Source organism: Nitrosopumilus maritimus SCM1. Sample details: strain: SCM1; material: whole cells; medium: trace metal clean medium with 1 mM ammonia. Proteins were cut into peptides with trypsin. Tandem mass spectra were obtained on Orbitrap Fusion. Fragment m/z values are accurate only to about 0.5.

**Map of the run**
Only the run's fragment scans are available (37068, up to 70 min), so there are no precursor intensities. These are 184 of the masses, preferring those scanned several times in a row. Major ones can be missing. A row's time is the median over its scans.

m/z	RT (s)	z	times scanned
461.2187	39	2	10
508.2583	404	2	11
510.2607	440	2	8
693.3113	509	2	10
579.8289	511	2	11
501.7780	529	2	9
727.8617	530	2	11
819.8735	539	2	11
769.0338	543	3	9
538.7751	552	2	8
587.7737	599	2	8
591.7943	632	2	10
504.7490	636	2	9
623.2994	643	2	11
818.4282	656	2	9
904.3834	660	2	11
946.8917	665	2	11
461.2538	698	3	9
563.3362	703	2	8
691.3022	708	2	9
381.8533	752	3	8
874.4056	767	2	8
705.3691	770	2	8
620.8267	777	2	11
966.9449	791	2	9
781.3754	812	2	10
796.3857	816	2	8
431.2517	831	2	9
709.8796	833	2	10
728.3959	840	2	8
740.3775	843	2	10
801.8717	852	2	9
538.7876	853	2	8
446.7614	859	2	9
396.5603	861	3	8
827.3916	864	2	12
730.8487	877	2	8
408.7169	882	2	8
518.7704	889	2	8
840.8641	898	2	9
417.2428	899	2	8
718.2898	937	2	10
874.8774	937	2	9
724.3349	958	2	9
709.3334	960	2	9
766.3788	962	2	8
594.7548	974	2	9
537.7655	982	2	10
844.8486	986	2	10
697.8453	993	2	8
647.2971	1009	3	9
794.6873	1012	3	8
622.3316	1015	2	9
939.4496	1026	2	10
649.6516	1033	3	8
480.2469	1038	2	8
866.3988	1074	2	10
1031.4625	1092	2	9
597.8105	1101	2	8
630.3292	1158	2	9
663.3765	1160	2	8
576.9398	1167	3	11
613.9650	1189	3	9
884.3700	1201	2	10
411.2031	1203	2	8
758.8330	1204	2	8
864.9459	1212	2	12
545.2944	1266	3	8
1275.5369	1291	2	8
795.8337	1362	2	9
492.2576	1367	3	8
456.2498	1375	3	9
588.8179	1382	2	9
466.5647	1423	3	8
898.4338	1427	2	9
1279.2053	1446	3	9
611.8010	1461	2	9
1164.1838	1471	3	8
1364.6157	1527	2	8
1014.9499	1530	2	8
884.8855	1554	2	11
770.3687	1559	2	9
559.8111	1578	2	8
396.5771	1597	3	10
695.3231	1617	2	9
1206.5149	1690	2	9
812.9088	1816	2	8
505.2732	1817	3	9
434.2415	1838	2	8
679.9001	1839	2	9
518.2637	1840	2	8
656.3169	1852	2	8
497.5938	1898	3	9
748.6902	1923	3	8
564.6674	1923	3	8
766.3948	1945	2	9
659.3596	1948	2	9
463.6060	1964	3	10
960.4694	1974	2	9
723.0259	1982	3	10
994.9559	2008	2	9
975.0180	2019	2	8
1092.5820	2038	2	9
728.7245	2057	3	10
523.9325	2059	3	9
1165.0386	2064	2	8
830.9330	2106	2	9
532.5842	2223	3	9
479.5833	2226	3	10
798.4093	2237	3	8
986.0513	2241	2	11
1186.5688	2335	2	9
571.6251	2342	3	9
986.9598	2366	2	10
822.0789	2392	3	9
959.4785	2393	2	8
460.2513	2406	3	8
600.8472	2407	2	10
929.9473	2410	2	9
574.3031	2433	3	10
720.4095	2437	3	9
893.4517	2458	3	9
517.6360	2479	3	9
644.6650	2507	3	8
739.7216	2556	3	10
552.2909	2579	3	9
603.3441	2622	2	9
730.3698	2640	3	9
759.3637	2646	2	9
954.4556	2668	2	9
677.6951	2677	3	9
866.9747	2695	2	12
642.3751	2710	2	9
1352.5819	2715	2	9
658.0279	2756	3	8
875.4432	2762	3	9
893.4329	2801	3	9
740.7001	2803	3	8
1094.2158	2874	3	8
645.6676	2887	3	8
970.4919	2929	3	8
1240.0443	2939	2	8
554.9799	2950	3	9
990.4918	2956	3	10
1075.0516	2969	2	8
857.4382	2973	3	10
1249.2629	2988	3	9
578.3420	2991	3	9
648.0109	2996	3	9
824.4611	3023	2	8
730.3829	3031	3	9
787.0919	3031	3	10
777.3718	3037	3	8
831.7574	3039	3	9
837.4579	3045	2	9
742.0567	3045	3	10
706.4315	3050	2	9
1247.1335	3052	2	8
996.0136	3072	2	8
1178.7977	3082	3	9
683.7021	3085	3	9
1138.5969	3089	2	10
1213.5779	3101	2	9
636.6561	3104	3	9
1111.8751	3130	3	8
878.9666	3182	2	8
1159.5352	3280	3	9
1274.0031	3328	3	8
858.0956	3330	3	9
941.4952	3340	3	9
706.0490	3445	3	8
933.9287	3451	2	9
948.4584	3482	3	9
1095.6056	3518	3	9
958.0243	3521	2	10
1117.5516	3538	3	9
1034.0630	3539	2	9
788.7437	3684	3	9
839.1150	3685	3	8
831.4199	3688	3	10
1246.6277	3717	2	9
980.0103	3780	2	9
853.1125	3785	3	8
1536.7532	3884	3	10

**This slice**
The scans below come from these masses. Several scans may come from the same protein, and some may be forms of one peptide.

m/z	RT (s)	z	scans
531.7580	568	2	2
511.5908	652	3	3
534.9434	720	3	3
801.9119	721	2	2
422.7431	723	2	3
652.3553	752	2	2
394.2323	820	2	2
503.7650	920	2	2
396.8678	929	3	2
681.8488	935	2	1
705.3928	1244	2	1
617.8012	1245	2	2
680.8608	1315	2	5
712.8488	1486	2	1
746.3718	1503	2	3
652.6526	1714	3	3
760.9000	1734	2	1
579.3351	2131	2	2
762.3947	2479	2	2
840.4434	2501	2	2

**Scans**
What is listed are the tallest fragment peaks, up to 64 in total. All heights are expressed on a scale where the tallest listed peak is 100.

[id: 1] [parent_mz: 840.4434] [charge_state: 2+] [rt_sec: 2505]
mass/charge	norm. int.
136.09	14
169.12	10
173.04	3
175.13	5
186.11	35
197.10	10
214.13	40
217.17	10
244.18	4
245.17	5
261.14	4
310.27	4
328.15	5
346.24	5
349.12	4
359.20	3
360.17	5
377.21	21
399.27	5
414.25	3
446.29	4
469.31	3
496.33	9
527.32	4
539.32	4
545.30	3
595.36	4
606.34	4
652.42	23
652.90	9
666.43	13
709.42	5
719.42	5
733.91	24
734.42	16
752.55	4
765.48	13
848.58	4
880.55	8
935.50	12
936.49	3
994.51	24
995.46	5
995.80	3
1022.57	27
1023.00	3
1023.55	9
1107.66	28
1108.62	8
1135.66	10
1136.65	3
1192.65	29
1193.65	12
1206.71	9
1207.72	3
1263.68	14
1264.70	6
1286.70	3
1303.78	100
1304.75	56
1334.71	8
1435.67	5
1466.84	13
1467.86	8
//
Peak identities: 175.13 [y1 +R], 496.33 [y4 +FSS], 595.36 [y5 +V], 666.43 [y6 +A], 765.48 [y7 +V], 880.55 [y8 +D], 994.51 [y9 +N], 1107.66 [y10 +L], 1206.71 [y11 +V], 1303.78 [y12 +P], 652.42 [y12^2], 1466.84 [y13 +Y], 733.91 [y13^2], 214.13 [b2 +NV], 377.21 [b3 +Y], 244.18 [y2-H2O], 245.17 [y2-NH3], 1286.70 [y12-NH3], 197.10 [b2-NH3], 359.20 [b3-H2O], 360.17 [b3-NH3], 186.11 [a2], 446.29 [a4], 136.09 [Imm-Y], 995.46 [y9 iso1], 1108.62 [y10 iso1], 1207.72 [y11 iso1], 1304.75 [y12 iso1], 1467.86 [y13 iso1]
Possible sequences:
* NVYPVLNDVAVFSSR - 99%

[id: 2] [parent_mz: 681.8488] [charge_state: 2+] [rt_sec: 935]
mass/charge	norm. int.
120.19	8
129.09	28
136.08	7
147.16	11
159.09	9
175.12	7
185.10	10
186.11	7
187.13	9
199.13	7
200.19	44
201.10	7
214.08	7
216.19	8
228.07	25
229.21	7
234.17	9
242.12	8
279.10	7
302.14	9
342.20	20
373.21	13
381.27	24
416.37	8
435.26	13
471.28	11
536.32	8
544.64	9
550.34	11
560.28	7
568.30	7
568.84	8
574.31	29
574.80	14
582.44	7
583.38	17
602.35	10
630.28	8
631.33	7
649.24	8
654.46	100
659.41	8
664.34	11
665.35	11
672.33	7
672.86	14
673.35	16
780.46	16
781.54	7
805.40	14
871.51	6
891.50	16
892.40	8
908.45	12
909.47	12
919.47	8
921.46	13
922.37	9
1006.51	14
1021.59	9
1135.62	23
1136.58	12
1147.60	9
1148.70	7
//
Peak identities: 147.16 [y1 +K], 435.26 [y3 +C(cam)K], 550.34 [y4 +D], 649.24 [y5 +V], 780.46 [y6 +M], 908.45 [y7 +Q], 1021.59 [y8 +I], 1135.62 [y9 +N], 568.30 [y9^2], 228.07 [b2 +NI], 342.20 [b3 +N], 583.38 [b5 +IQ], 129.09 [y1-H2O], 891.50 [y7-NH3], 200.19 [a2], 672.86 [p-H2O^2], 781.54 [y6 iso1], 892.40 [y7-NH3 iso1], 1136.58 [y9 iso1]
Possible sequences:
* NINIQMVDC(cam)KK - 99%

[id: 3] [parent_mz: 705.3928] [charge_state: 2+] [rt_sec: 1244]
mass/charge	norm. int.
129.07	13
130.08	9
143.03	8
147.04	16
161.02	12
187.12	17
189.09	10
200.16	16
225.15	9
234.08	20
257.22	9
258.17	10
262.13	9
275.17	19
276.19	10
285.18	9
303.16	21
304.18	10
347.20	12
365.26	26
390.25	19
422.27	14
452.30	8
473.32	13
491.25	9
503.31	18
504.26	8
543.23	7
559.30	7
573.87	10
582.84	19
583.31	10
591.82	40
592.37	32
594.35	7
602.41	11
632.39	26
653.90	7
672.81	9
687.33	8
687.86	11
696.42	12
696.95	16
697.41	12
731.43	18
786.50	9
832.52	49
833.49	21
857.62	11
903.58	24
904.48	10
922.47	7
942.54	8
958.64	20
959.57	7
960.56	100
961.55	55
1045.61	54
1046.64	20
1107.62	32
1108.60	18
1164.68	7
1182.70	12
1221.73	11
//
Peak identities: 147.04 [y1 +K], 303.16 [y3 +GV], 473.32 [y5 +GL], 602.41 [y6 +E], 786.50 [y8 +AL], 857.62 [y9 +A], 958.64 [y10 +T], 1045.61 [y11 +S], 1182.70 [y12 +H], 591.82 [y12^2], 365.26 [b3 +NLH], 452.30 [b4 +S], 1107.62 [b11], 129.07 [y1-H2O], 285.18 [y3-H2O], 347.20 [b3-H2O], 200.16 [a2], 582.84 [b12^2 or y12-H2O^2], 696.42 [p-H2O^2], 959.57 [y10 iso1], 1046.64 [y11 iso1], 1108.60 [b11 iso1]
Possible sequences:
* NLHSTAALEGLGVK - 99%

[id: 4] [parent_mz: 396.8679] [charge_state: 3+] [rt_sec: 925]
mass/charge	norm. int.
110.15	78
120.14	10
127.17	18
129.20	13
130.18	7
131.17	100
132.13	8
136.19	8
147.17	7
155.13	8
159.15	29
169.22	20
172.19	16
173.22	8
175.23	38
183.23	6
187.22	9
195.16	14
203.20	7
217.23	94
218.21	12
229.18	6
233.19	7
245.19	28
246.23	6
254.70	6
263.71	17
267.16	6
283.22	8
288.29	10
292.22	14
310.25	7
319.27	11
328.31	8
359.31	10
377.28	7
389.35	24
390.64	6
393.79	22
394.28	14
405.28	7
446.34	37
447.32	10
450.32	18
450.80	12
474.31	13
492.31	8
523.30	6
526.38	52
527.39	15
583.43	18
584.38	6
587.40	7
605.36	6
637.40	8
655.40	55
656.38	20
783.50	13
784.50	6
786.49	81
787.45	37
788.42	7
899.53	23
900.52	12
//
Peak identities: 175.23 [y1 +R], 288.29 [y2 +L], 389.35 [y3 +T], 195.16 [y3^2], 526.38 [y4 +H], 263.71 [y4^2], 655.40 [y5 +E], 328.31 [y5^2], 786.49 [y6 +M], 393.79 [y6^2], 899.53 [y7 +L], 450.32 [y7^2], 159.15 [b2 +SA], 637.40 [y5-H2O], 319.27 [y5-H2O^2], 131.17 [a2], 110.15 [Imm-H], 527.39 [y4 iso1], 656.38 [y5 iso1], 787.45 [y6 iso1], 900.52 [y7 iso1]
Possible sequences:
* SAMLMEHTLR - 99%

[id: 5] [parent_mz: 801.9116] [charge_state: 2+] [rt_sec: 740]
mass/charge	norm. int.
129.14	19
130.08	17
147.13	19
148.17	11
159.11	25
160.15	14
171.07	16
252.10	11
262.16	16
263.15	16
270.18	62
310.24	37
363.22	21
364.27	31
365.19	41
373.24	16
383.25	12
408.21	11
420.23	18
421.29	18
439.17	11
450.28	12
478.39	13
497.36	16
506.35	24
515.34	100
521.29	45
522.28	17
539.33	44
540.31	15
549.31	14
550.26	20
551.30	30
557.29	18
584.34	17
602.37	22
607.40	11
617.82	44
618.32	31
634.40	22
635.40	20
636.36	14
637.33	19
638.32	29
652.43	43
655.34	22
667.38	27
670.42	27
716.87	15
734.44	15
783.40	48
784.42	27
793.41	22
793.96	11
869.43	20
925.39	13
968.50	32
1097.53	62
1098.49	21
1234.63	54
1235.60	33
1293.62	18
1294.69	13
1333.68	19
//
Peak identities: 147.13 [y1 +K], 310.24 [y2 +Y], 439.17 [y3 +E], 540.31 [y4 +T], 869.43 [y7 +NNT], 968.50 [y8 +V], 1097.53 [y9 +E], 549.31 [y9^2], 1234.63 [y10 +H], 617.82 [y10^2], 1333.68 [y11 +V], 667.38 [y11^2], 716.87 [y12^2 +V], 171.07 [b2 +GL], 270.18 [b3 +V], 506.35 [b5 +VH], 635.40 [b6 +E], 734.44 [b7 +V], 1293.62 [b12], 129.14 [y1-H2O], 421.29 [y3-H2O], 478.39 [a5], 607.40 [a6], 1098.49 [y9 iso1], 1235.60 [y10 iso1], 1294.69 [b12 iso1]
Possible sequences:
* GLVVHEVNNTTEYK - 99%

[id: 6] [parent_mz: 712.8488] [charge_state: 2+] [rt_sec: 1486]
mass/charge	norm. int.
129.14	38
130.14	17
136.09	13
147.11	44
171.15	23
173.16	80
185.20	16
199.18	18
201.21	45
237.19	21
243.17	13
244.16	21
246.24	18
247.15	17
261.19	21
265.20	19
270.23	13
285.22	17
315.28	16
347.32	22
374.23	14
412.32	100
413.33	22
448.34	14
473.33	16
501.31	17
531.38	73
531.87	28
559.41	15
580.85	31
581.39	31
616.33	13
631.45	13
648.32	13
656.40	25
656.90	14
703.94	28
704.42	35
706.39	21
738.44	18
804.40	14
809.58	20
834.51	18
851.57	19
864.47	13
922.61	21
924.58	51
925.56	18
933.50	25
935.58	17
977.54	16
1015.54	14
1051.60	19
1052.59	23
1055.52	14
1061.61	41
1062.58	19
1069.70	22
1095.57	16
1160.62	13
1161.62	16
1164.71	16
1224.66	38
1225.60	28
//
Peak identities: 147.11 [y1 +K], 315.28 [y3 +PA], 412.32 [y4 +P], 559.41 [y5 +F], 706.39 [y6 +F], 834.51 [y7 +Q], 935.58 [y8 +T], 1095.57 [y9 +C(cam)], 1224.66 [y10 +E], 201.21 [b2 +TV], 129.14 [y1-H2O], 173.16 [a2], 703.94 [p-H2O^2], 413.33 [y4 iso1], 1225.60 [y10 iso1]
Possible sequences:
* TVEC(cam)TQFFPPAK - 99%

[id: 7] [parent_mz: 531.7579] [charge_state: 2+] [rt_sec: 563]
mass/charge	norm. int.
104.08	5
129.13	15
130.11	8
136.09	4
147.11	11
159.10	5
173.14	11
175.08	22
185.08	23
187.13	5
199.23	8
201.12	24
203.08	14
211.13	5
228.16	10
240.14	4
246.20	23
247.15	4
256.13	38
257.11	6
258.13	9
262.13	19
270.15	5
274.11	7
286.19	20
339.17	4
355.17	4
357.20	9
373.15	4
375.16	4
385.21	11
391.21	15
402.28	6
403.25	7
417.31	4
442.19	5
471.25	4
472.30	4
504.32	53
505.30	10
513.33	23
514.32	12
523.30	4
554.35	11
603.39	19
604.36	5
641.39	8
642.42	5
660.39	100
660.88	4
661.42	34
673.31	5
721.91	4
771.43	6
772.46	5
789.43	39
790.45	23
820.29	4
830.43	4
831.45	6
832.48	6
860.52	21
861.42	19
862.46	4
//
Peak identities: 262.13 [y2 +SR], 391.21 [y3 +E], 504.32 [y4 +I], 603.39 [y5 +V], 660.39 [y6 +G], 789.43 [y7 +E], 860.52 [y8 +A], 203.08 [b2 +DS], 274.11 [b3 +A], 403.25 [b4 +E], 373.15 [y3-H2O], 771.43 [y7-H2O], 185.08 [b2-H2O], 256.13 [b3-H2O], 385.21 [b4-H2O], 442.19 [b5-H2O], 246.20 [a3], 375.16 [a4], 175.08 [a2 or y1], 505.30 [y4 iso1], 604.36 [y5 iso1], 790.45 [y7 iso1]
Possible sequences:
* DSAEGVIESR - 99%

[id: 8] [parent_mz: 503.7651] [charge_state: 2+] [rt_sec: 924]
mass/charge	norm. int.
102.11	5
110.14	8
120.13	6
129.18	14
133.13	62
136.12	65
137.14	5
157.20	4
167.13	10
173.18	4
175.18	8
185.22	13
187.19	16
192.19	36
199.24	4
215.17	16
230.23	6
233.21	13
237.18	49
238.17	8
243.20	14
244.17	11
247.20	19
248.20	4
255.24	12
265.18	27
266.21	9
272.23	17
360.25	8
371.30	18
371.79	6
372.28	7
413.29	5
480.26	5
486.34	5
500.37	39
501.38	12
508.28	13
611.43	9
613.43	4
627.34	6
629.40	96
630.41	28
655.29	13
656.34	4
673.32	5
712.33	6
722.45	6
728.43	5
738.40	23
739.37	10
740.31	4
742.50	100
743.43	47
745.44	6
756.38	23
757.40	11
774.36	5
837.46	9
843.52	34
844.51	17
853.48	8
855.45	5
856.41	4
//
Peak identities: 175.18 [y1 +R], 272.23 [y2 +P], 371.30 [y3 +V], 500.37 [y4 +E], 629.40 [y5 +E], 742.50 [y6 +I], 371.79 [y6^2], 843.52 [y7 +T], 265.18 [b2 +YT], 157.20 [y1-H2O], 255.24 [y2-NH3], 247.20 [b2-H2O], 360.25 [b3-H2O], 237.18 [a2], 501.38 [y4 iso1], 630.41 [y5 iso1], 743.43 [y6 iso1], 844.51 [y7 iso1]
Possible sequences:
* YTIEEVPR - 99%

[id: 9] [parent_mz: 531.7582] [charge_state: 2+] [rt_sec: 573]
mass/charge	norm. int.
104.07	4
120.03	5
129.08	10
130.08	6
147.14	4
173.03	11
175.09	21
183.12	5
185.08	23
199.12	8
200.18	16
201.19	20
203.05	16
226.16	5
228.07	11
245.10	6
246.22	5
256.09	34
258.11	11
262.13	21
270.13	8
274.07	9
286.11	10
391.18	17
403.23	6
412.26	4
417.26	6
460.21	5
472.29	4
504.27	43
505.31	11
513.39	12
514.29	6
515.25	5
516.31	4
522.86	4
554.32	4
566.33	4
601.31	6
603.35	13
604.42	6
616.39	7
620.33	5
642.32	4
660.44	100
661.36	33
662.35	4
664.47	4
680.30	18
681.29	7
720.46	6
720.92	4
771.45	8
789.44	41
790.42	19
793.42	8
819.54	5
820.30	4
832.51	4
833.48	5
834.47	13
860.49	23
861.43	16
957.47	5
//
The same precursor as scan 7 and at about the same time. Shared peaks include that scan's b4, y2, y3, y4, y5, y6, y7 and y8.
Peak identities: 262.13 [y2 +SR], 391.18 [y3 +E], 504.27 [y4 +I], 603.35 [y5 +V], 660.44 [y6 +G], 789.44 [y7 +E], 860.49 [y8 +A], 203.05 [b2 +DS], 274.07 [b3 +A], 403.23 [b4 +E], 460.21 [b5 +G], 245.10 [y2-NH3], 642.32 [y6-H2O], 771.45 [y7-H2O], 185.08 [b2-H2O], 256.09 [b3-H2O], 175.09 [y1 or a2], 522.86 [p-H2O^2], 505.31 [y4 iso1], 604.42 [y5 iso1], 661.36 [y6 iso1], 790.42 [y7 iso1], 861.43 [y8 iso1]
Possible sequences:
* DSAEGVIESR - 99%

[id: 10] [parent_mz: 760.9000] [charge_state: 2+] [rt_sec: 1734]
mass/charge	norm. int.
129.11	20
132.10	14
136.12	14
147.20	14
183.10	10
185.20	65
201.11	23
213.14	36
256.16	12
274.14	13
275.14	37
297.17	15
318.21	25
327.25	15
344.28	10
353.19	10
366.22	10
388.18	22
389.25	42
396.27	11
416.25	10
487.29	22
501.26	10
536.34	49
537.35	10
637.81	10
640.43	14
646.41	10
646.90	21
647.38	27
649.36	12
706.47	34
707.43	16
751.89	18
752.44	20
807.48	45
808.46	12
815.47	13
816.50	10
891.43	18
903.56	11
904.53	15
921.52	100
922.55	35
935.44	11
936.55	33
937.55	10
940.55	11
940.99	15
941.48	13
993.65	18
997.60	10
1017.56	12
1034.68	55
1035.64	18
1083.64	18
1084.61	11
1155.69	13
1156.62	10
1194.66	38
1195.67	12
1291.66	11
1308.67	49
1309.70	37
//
Peak identities: 147.20 [y1 +K], 318.21 [y3 +GN], 389.25 [y4 +A], 536.34 [y5 +F], 649.36 [y6 +I], 706.47 [y7 +G], 807.48 [y8 +T], 921.52 [y9 +N], 1034.68 [y10 +L], 1194.66 [y11 +C(cam)], 1308.67 [y12 +N], 213.14 [b2 +VI], 327.25 [b3 +N], 487.29 [b4 +C(cam)], 815.47 [b7 +LNT], 129.11 [y1-H2O], 903.56 [y9-H2O], 904.53 [y9-NH3], 1017.56 [y10-NH3], 1291.66 [y12-NH3], 185.20 [a2], 751.89 [p-H2O^2], 537.35 [y5 iso1], 707.43 [y7 iso1], 808.46 [y8 iso1], 922.55 [y9 iso1], 1035.64 [y10 iso1], 1195.67 [y11 iso1], 1309.70 [y12 iso1]
Possible sequences:
* VINC(cam)LNTGIFAGNK - 99%

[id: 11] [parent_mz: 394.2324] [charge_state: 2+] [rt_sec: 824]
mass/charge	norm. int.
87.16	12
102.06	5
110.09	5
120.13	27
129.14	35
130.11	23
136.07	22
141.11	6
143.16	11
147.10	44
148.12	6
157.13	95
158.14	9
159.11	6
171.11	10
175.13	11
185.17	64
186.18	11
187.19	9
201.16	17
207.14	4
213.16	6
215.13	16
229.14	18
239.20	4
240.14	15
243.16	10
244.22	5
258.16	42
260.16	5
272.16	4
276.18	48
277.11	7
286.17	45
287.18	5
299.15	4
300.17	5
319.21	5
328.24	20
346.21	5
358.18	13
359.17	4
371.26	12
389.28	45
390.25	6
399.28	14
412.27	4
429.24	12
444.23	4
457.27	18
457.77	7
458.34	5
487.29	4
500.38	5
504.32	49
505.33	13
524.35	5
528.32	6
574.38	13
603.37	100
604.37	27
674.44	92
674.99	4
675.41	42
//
Peak identities: 147.10 [y1 +K], 276.18 [y2 +E], 389.28 [y3 +L], 504.32 [y4 +D], 603.37 [y5 +V], 674.44 [y6 +A], 185.17 [b2 +LA], 399.28 [b4 +VD], 129.14 [y1-H2O], 258.16 [y2-H2O], 487.29 [y4-NH3], 157.13 [a2], 371.26 [y3-H2O or a4], 390.25 [y3 iso1], 505.33 [y4 iso1], 604.37 [y5 iso1]
Possible sequences:
* LAVDLEK - 99%

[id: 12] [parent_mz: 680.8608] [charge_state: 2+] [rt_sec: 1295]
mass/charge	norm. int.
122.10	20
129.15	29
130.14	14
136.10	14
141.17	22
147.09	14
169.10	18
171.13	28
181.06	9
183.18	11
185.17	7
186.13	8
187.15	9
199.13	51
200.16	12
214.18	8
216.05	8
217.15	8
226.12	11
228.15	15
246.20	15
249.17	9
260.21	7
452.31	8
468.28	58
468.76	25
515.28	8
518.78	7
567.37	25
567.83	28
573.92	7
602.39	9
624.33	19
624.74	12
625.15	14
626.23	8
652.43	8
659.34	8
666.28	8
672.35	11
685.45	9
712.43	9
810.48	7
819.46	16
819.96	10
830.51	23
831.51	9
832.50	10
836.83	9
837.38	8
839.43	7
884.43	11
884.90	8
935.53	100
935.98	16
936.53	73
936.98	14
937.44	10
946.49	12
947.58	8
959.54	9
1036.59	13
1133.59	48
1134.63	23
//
Peak identities: 147.09 [y1 +K], 452.31 [y4 +AFS], 652.43 [y6 +TV], 935.53 [y9 +PDA], 468.28 [y9^2], 1036.59 [y10 +T], 518.78 [y10^2], 1133.59 [y11 +P], 567.37 [y11^2], 228.15 [b3 +AGV], 810.48 [b9], 216.05 [y2-H2O], 129.15 [b2 or y1-H2O], 1134.63 [y11 iso1]
Possible sequences:
* AGVPTPDATVAFSK - 99%

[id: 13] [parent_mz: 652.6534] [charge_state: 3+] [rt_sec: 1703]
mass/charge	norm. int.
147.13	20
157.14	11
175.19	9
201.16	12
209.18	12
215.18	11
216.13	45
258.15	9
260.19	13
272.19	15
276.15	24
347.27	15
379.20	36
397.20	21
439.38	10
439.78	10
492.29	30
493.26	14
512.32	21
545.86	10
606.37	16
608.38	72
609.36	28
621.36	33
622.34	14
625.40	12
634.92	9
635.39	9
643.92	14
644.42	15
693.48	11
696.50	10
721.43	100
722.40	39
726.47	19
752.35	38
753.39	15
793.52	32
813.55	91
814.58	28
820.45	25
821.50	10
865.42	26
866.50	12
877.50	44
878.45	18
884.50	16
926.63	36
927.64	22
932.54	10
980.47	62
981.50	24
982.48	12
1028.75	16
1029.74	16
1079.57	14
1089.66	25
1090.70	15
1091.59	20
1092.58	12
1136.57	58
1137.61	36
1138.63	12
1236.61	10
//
Peak identities: 147.13 [y1 +K], 276.15 [y2 +E], 492.29 [y4 +SE], 621.36 [y5 +E], 752.35 [y6 +M], 865.42 [y7 +L], 980.47 [y8 +D], 1079.57 [y9 +V], 1136.57 [y10 +G], 209.18 [b2 +HA], 608.38 [b6], 721.43 [b7 +I], 820.45 [b8 +V], 877.50 [b9 +G], 439.38 [b9^2], 1091.59 [b11 +VD], 258.15 [y2-H2O], 609.36 [b6 iso1], 622.34 [y5 iso1], 722.40 [b7 iso1], 753.39 [y6 iso1], 821.50 [b8 iso1], 866.50 [y7 iso1], 878.45 [b9 iso1], 981.50 [y8 iso1], 1092.58 [b11 iso1], 1137.61 [y10 iso1]
Possible sequences:
* HAVQGDIVGVDLMESEEK - 99%

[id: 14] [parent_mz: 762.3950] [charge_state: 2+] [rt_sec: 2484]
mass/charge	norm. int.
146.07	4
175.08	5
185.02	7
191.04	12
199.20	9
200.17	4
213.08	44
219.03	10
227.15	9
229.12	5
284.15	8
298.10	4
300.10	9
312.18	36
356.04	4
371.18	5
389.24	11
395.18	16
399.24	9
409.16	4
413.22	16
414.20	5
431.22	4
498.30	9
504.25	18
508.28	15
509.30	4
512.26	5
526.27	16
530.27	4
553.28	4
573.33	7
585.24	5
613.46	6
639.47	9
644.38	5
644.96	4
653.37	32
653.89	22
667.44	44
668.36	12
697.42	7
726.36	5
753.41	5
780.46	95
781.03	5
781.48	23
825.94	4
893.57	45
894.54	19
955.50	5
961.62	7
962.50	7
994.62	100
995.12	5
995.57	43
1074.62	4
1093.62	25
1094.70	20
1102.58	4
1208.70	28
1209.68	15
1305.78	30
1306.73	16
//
Peak identities: 175.08 [y1 +R], 389.24 [y3 +TI], 504.25 [y4 +D], 667.44 [y5 +Y], 780.46 [y6 +L], 893.57 [y7 +I], 994.62 [y8 +T], 1093.62 [y9 +V], 1208.70 [y10 +D], 1305.78 [y11 +P], 653.37 [y11^2], 219.03 [b2 +MS], 431.22 [b4 +PD], 530.27 [b5 +V], 644.38 [y11-H2O^2], 298.10 [b3-H2O], 413.22 [b4-H2O], 512.26 [b5-H2O], 726.36 [b7-H2O], 191.04 [a2], 753.41 [p-H2O^2], 668.36 [y5 iso1], 894.54 [y7 iso1], 1094.70 [y9 iso1], 1209.68 [y10 iso1], 1306.73 [y11 iso1]
Possible sequences:
* MSPDVTILYDTIR - 99%

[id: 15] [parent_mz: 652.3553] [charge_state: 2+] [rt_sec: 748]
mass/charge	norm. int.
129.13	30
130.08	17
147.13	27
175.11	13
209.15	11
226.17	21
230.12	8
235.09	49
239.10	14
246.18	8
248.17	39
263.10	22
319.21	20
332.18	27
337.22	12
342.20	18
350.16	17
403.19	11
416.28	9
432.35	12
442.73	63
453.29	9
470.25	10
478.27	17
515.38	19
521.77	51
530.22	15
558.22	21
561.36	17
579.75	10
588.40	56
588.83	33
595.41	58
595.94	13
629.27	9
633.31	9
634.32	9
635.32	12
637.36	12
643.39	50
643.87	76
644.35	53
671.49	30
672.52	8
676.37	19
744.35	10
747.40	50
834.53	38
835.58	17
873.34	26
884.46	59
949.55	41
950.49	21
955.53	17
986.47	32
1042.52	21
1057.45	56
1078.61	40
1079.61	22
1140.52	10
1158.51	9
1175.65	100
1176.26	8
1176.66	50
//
Peak identities: 175.11 [y1 +R], 416.28 [y3 +IQ], 515.38 [y4 +V], 671.49 [y6 +GV], 834.53 [y7 +Y], 949.55 [y8 +D], 1078.61 [y9 +E], 1175.65 [y10 +P], 588.40 [y10^2], 226.17 [b2 +KP], 470.25 [b4 +ED], 633.31 [b5 +Y], 209.15 [b2-NH3], 337.22 [b3-H2O], 453.29 [b4-NH3], 643.39 [p-H2O^2], 672.52 [y6 iso1], 835.58 [y7 iso1], 950.49 [y8 iso1], 1079.61 [y9 iso1]
Possible sequences:
* KPEDYGVVIQR - 99%

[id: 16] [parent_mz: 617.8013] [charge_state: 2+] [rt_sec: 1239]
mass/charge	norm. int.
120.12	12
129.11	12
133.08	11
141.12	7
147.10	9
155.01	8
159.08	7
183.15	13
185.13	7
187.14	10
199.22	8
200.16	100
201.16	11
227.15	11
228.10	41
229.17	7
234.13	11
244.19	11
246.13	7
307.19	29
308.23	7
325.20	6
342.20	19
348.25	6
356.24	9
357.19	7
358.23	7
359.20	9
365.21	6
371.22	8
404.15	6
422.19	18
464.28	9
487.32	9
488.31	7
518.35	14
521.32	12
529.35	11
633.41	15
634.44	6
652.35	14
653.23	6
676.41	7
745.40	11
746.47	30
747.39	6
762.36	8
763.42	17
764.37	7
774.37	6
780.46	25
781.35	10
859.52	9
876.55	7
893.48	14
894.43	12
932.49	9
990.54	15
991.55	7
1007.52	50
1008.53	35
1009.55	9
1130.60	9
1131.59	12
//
Relative to scan 2, this peptide measures about 128.10 Da lighter. Recurring here: scan 2's b2, b3 and y1. Shifted by that mass: scan 2's y3 to 307.19 (y2 here), y4 to 422.19 (y3 here), y5 to 521.32 (y4 here), y6 to 652.35 (y5 here), y7 to 780.46 (y6 here).
Peak identities: 147.10 [y1 +K], 307.19 [y2 +C(cam)], 422.19 [y3 +D], 521.32 [y4 +V], 652.35 [y5 +M], 780.46 [y6 +Q], 893.48 [y7 +I], 1007.52 [y8 +N], 228.10 [b2 +NI], 342.20 [b3 +N], 129.11 [y1-H2O], 404.15 [y3-H2O], 762.36 [y6-H2O], 876.55 [y7-NH3], 325.20 [b3-NH3], 200.16 [a2], 653.23 [y5 iso1], 781.35 [y6 iso1], 1008.53 [y8 iso1]
Possible sequences:
* NINIQMVDC(cam)K - 99%

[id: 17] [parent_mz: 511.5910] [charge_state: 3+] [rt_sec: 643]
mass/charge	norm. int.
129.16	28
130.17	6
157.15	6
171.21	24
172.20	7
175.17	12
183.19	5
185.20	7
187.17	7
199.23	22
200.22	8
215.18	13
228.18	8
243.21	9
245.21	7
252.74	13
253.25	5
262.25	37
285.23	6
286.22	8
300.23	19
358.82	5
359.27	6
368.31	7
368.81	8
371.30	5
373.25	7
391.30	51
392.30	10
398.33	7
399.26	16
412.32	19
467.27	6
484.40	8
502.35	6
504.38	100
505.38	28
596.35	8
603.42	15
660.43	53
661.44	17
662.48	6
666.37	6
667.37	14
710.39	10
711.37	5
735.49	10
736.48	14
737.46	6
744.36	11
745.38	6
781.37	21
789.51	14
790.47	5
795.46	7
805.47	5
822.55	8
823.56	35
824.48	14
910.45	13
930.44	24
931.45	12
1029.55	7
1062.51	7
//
Relative to scan 9, the neutral mass is about 470.25 Da heavier. Shared peaks include that scan's y2, y3, y4, y5, y6 and y7. Moved by the same mass: scan 9's b3 to 744.36 (b7 here), b5 to 930.44 (b9 here).
Peak identities: 175.17 [y1 +R], 262.25 [y2 +S], 391.30 [y3 +E], 504.38 [y4 +I], 252.74 [y4^2], 603.42 [y5 +V], 660.43 [y6 +G], 789.51 [y7 +E], 1062.51 [y10 +DSA], 710.39 [y13^2 +NDK], 228.18 [b2 +LN], 744.36 [b7], 930.44 [b9 +EG], 1029.55 [b10 +V], 157.15 [y1-H2O], 245.21 [y2-NH3], 392.30 [y3 iso1], 505.38 [y4 iso1], 661.44 [y6 iso1], 745.38 [b7 iso1], 790.47 [y7 iso1], 931.45 [b9 iso1]
Possible sequences:
* LNDKDSAEGVIESR - 99%

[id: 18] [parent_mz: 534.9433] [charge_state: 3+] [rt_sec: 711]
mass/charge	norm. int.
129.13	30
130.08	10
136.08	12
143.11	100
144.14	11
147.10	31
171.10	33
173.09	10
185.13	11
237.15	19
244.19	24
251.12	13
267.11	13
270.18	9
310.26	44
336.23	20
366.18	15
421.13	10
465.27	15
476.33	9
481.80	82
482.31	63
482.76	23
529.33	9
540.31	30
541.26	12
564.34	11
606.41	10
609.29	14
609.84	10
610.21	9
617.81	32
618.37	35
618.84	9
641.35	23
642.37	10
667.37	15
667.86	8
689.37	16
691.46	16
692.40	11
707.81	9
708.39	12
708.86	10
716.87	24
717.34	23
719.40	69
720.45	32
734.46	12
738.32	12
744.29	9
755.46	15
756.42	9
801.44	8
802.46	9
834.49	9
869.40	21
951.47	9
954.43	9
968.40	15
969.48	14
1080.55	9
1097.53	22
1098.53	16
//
Same neutral mass as scan 5, in a different charge state and at about the same time. Recurring here: scan 5's y2, y4, y7, y8, y9, y10^2, y11^2 and y12^2.
Peak identities: 147.10 [y1 +K], 310.26 [y2 +Y], 540.31 [y4 +TE], 641.35 [y5 +T], 755.46 [y6 +N], 869.40 [y7 +N], 968.40 [y8 +V], 1097.53 [y9 +E], 617.81 [y10^2 +H], 667.37 [y11^2 +V], 716.87 [y12^2 +V], 171.10 [b2 +GL], 270.18 [b3 +V], 734.46 [b7], 481.80 [b9^2 +NN], 129.13 [y1-H2O], 738.32 [y6-NH3], 951.47 [y8-NH3], 1080.55 [y9-NH3], 143.11 [a2], 136.08 [Imm-Y], 541.26 [y4 iso1], 642.37 [y5 iso1], 756.42 [y6 iso1], 1098.53 [y9 iso1]
Possible sequences:
* GLVVHEVNNTTEYK - 99%

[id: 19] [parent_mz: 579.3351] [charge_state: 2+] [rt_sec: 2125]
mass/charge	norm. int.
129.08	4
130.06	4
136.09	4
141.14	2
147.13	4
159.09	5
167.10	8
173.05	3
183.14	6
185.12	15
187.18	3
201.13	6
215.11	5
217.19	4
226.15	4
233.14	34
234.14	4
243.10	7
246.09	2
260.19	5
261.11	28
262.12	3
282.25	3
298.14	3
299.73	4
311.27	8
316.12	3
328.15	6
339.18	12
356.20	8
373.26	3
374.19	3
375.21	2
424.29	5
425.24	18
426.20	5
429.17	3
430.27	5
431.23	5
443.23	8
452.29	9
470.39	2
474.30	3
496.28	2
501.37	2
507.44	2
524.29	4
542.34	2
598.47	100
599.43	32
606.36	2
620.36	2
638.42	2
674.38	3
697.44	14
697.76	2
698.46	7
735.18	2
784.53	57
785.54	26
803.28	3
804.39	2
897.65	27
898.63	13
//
Peak identities: 147.13 [y1 +K], 260.19 [y2 +L], 373.26 [y3 +L], 430.27 [y4 +G], 501.37 [y5 +A], 598.47 [y6 +P], 299.73 [y6^2], 697.44 [y7 +V], 784.53 [y8 +S], 897.65 [y9 +I], 261.11 [b2 +EM], 243.10 [b2-H2O], 356.20 [b3-H2O], 443.23 [b4-H2O], 542.34 [b5-H2O], 233.14 [a2], 599.43 [y6 iso1], 785.54 [y8 iso1], 898.63 [y9 iso1]
Possible sequences:
* EMISVPAGLLK - 99%

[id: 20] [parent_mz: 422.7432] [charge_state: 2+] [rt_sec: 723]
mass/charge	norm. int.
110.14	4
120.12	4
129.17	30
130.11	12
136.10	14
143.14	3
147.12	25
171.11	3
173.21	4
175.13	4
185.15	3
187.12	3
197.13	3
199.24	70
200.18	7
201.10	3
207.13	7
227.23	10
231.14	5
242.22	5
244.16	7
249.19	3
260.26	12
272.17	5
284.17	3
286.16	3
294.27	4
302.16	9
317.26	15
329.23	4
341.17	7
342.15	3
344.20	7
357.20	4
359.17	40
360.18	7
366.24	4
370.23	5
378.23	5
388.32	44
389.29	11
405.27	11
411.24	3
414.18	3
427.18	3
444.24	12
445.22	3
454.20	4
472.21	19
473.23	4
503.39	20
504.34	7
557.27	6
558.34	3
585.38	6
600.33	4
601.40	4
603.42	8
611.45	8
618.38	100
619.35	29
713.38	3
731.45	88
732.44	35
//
Peak identities: 147.12 [y1 +K], 260.26 [y2 +I], 317.26 [y3 +G], 388.32 [y4 +A], 503.39 [y5 +D], 618.38 [y6 +D], 731.45 [y7 +L], 227.23 [b2 +IL], 585.38 [b6], 129.17 [y1-H2O], 242.22 [y2-H2O], 600.33 [y6-H2O], 601.40 [y6-NH3], 713.38 [y7-H2O], 199.24 [a2], 389.29 [y4 iso1], 504.34 [y5 iso1], 619.35 [y6 iso1], 732.44 [y7 iso1]
Possible sequences:
* ILDDAGIK - 99%

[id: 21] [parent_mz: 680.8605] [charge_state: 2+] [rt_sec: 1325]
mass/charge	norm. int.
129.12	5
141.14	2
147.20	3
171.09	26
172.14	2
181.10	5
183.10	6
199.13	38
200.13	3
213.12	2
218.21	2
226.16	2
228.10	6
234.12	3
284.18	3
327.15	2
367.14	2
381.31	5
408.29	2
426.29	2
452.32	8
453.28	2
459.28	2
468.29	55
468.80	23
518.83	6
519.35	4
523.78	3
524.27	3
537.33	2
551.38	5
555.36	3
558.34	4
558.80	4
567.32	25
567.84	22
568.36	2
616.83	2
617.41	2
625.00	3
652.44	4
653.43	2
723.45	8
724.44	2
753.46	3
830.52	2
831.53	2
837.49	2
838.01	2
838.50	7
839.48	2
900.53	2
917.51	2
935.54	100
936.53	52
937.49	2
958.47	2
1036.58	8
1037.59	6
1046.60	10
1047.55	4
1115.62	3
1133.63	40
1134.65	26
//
Same precursor as scan 12. Recurring here: scan 12's y4, y6, y9, y9^2, y10, y10^2, y11 and y11^2.
Peak identities: 147.20 [y1 +K], 234.12 [y2 +S], 381.31 [y3 +F], 452.32 [y4 +A], 551.38 [y5 +V], 652.44 [y6 +T], 723.45 [y7 +A], 838.50 [y8 +D], 935.54 [y9 +P], 468.29 [y9^2], 1036.58 [y10 +T], 518.83 [y10^2], 1133.63 [y11 +P], 567.32 [y11^2], 228.10 [b3 +AGV], 426.29 [b5 +PT], 917.51 [y9-H2O], 1115.62 [y11-H2O], 408.29 [b5-H2O], 453.28 [y4 iso1], 653.43 [y6 iso1], 724.44 [y7 iso1], 839.48 [y8 iso1], 936.53 [y9 iso1], 1037.59 [y10 iso1], 1134.65 [y11 iso1]
Possible sequences:
* AGVPTPDATVAFSK - 99%

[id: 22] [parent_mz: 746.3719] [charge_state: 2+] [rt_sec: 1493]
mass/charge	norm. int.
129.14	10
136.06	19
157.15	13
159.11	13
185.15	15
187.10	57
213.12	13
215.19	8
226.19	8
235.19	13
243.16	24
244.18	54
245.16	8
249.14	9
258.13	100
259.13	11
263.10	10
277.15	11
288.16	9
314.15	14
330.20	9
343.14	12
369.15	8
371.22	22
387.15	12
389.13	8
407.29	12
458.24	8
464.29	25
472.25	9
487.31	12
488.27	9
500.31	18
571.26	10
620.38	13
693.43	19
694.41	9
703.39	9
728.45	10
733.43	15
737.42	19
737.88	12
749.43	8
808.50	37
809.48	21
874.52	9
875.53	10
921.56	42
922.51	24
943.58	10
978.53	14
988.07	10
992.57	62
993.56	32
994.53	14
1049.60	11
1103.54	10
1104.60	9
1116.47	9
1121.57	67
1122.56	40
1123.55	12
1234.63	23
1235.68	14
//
Peak identities: 244.18 [y2 +PK], 407.29 [y3 +Y], 464.29 [y4 +G], 693.43 [y6 +TQ], 808.50 [y7 +D], 921.56 [y8 +L], 992.57 [y9 +A], 1121.57 [y10 +E], 1234.63 [y11 +L], 187.10 [b2 +DA], 258.13 [b3 +A], 371.22 [b4 +L], 500.31 [b5 +E], 571.26 [b6 +A], 129.14 [y1-H2O], 226.19 [y2-H2O], 389.13 [y3-H2O], 1103.54 [y10-H2O], 159.11 [a2], 343.14 [a4], 472.25 [a5], 737.42 [p-H2O^2], 136.06 [Imm-Y], 694.41 [y6 iso1], 809.48 [y7 iso1], 922.51 [y8 iso1], 993.56 [y9 iso1], 1122.56 [y10 iso1], 1235.68 [y11 iso1]
Possible sequences:
* DAALEALDTQGYPK - 99%

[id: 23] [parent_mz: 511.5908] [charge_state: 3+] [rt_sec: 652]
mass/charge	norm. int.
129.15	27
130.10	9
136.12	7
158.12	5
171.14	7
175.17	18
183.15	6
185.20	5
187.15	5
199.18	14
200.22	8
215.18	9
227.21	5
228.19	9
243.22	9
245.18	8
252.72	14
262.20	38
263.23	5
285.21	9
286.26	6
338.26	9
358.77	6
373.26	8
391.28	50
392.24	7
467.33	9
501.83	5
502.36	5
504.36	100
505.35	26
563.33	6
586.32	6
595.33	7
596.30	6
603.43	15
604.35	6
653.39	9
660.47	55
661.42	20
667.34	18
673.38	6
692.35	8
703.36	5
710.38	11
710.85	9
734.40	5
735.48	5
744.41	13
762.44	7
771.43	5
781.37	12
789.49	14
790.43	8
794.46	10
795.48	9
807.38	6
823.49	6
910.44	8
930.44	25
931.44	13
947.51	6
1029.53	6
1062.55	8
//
The same precursor as scan 17 and at about the same time. Shared peaks include that scan's y3, y4, y4^2, y5, y6, y7, y10 and y13^2.
Peak identities: 175.17 [y1 +R], 262.20 [y2 +S], 391.28 [y3 +E], 504.36 [y4 +I], 252.72 [y4^2], 603.43 [y5 +V], 660.47 [y6 +G], 789.49 [y7 +E], 947.51 [y9 +SA], 1062.55 [y10 +D], 653.39 [y12^2 +DK], 710.38 [y13^2 +N], 228.19 [b2 +LN], 586.32 [b5 +DKD], 673.38 [b6 +S], 744.41 [b7 +A], 930.44 [b9 +EG], 1029.53 [b10 +V], 158.12 [y1-NH3], 245.18 [y2-NH3], 771.43 [y7-H2O], 392.24 [y3 iso1], 505.35 [y4 iso1], 604.35 [y5 iso1], 661.42 [y6 iso1], 790.43 [y7 iso1], 931.44 [b9 iso1]
Possible sequences:
* LNDKDSAEGVIESR - 99%

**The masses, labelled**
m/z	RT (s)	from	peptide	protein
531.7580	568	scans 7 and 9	DSAEGVIESR	Lysine biosynthesis enzyme LysX (A9A1L2)
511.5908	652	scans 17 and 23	LNDKDSAEGVIESR	Lysine biosynthesis enzyme LysX (A9A1L2)
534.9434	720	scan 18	GLVVHEVNNTTEYK	Lysine biosynthesis enzyme LysX (A9A1L2)
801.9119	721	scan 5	GLVVHEVNNTTEYK	Lysine biosynthesis enzyme LysX (A9A1L2)
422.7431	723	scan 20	ILDDAGIK	nadK
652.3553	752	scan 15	KPEDYGVVIQR	Lysine biosynthesis enzyme LysX (A9A1L2)
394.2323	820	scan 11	LAVDLEK	Lysine biosynthesis enzyme LysX (A9A1L2)
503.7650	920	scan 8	YTIEEVPR	nadK
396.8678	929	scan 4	SAMLMEHTLR	nadK
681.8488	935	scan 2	NINIQMVDC(cam)KK	Lysine biosynthesis enzyme LysX (A9A1L2)
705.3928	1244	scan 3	NLHSTAALEGLGVK	Lysine biosynthesis enzyme LysX (A9A1L2)
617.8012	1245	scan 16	NINIQMVDC(cam)K	Lysine biosynthesis enzyme LysX (A9A1L2)
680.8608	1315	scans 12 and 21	AGVPTPDATVAFSK	Lysine biosynthesis enzyme LysX (A9A1L2)
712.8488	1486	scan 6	TVEC(cam)TQFFPPAK	nadK
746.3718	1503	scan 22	DAALEALDTQGYPK	Lysine biosynthesis enzyme LysX (A9A1L2)
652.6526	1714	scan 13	HAVQGDIVGVDLMESEEK	Lysine biosynthesis enzyme LysX (A9A1L2)
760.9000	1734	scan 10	VINC(cam)LNTGIFAGNK	Lysine biosynthesis enzyme LysX (A9A1L2)
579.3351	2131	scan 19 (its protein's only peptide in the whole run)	EMISVPAGLLK	SNARE associated Golgi protein (A9A302) (rests on one peptide)
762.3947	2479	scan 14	MSPDVTILYDTIR	Lysine biosynthesis enzyme LysX (A9A1L2)
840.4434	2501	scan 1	NVYPVLNDVAVFSSR	nadK

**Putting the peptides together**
- Scans 1, 4, 6, 8 and 20: 5 peptides of NAD kinase (nadK, A9A2A6). These scans cover residues 21-28, 98-105, 114-138 and 228-239 of its 332 residues.
- Scans 2, 3, 5, 7, 9, 10, 11, 12, 13, 14, 15, 16, 17, 18, 21, 22 and 23: 13 peptides of Lysine biosynthesis enzyme LysX (Nmar_1295, A9A1L2). These scans cover residues 1-13, 27-55, 62-89, 99-126, 142-155 and 226-257 of its 280 residues.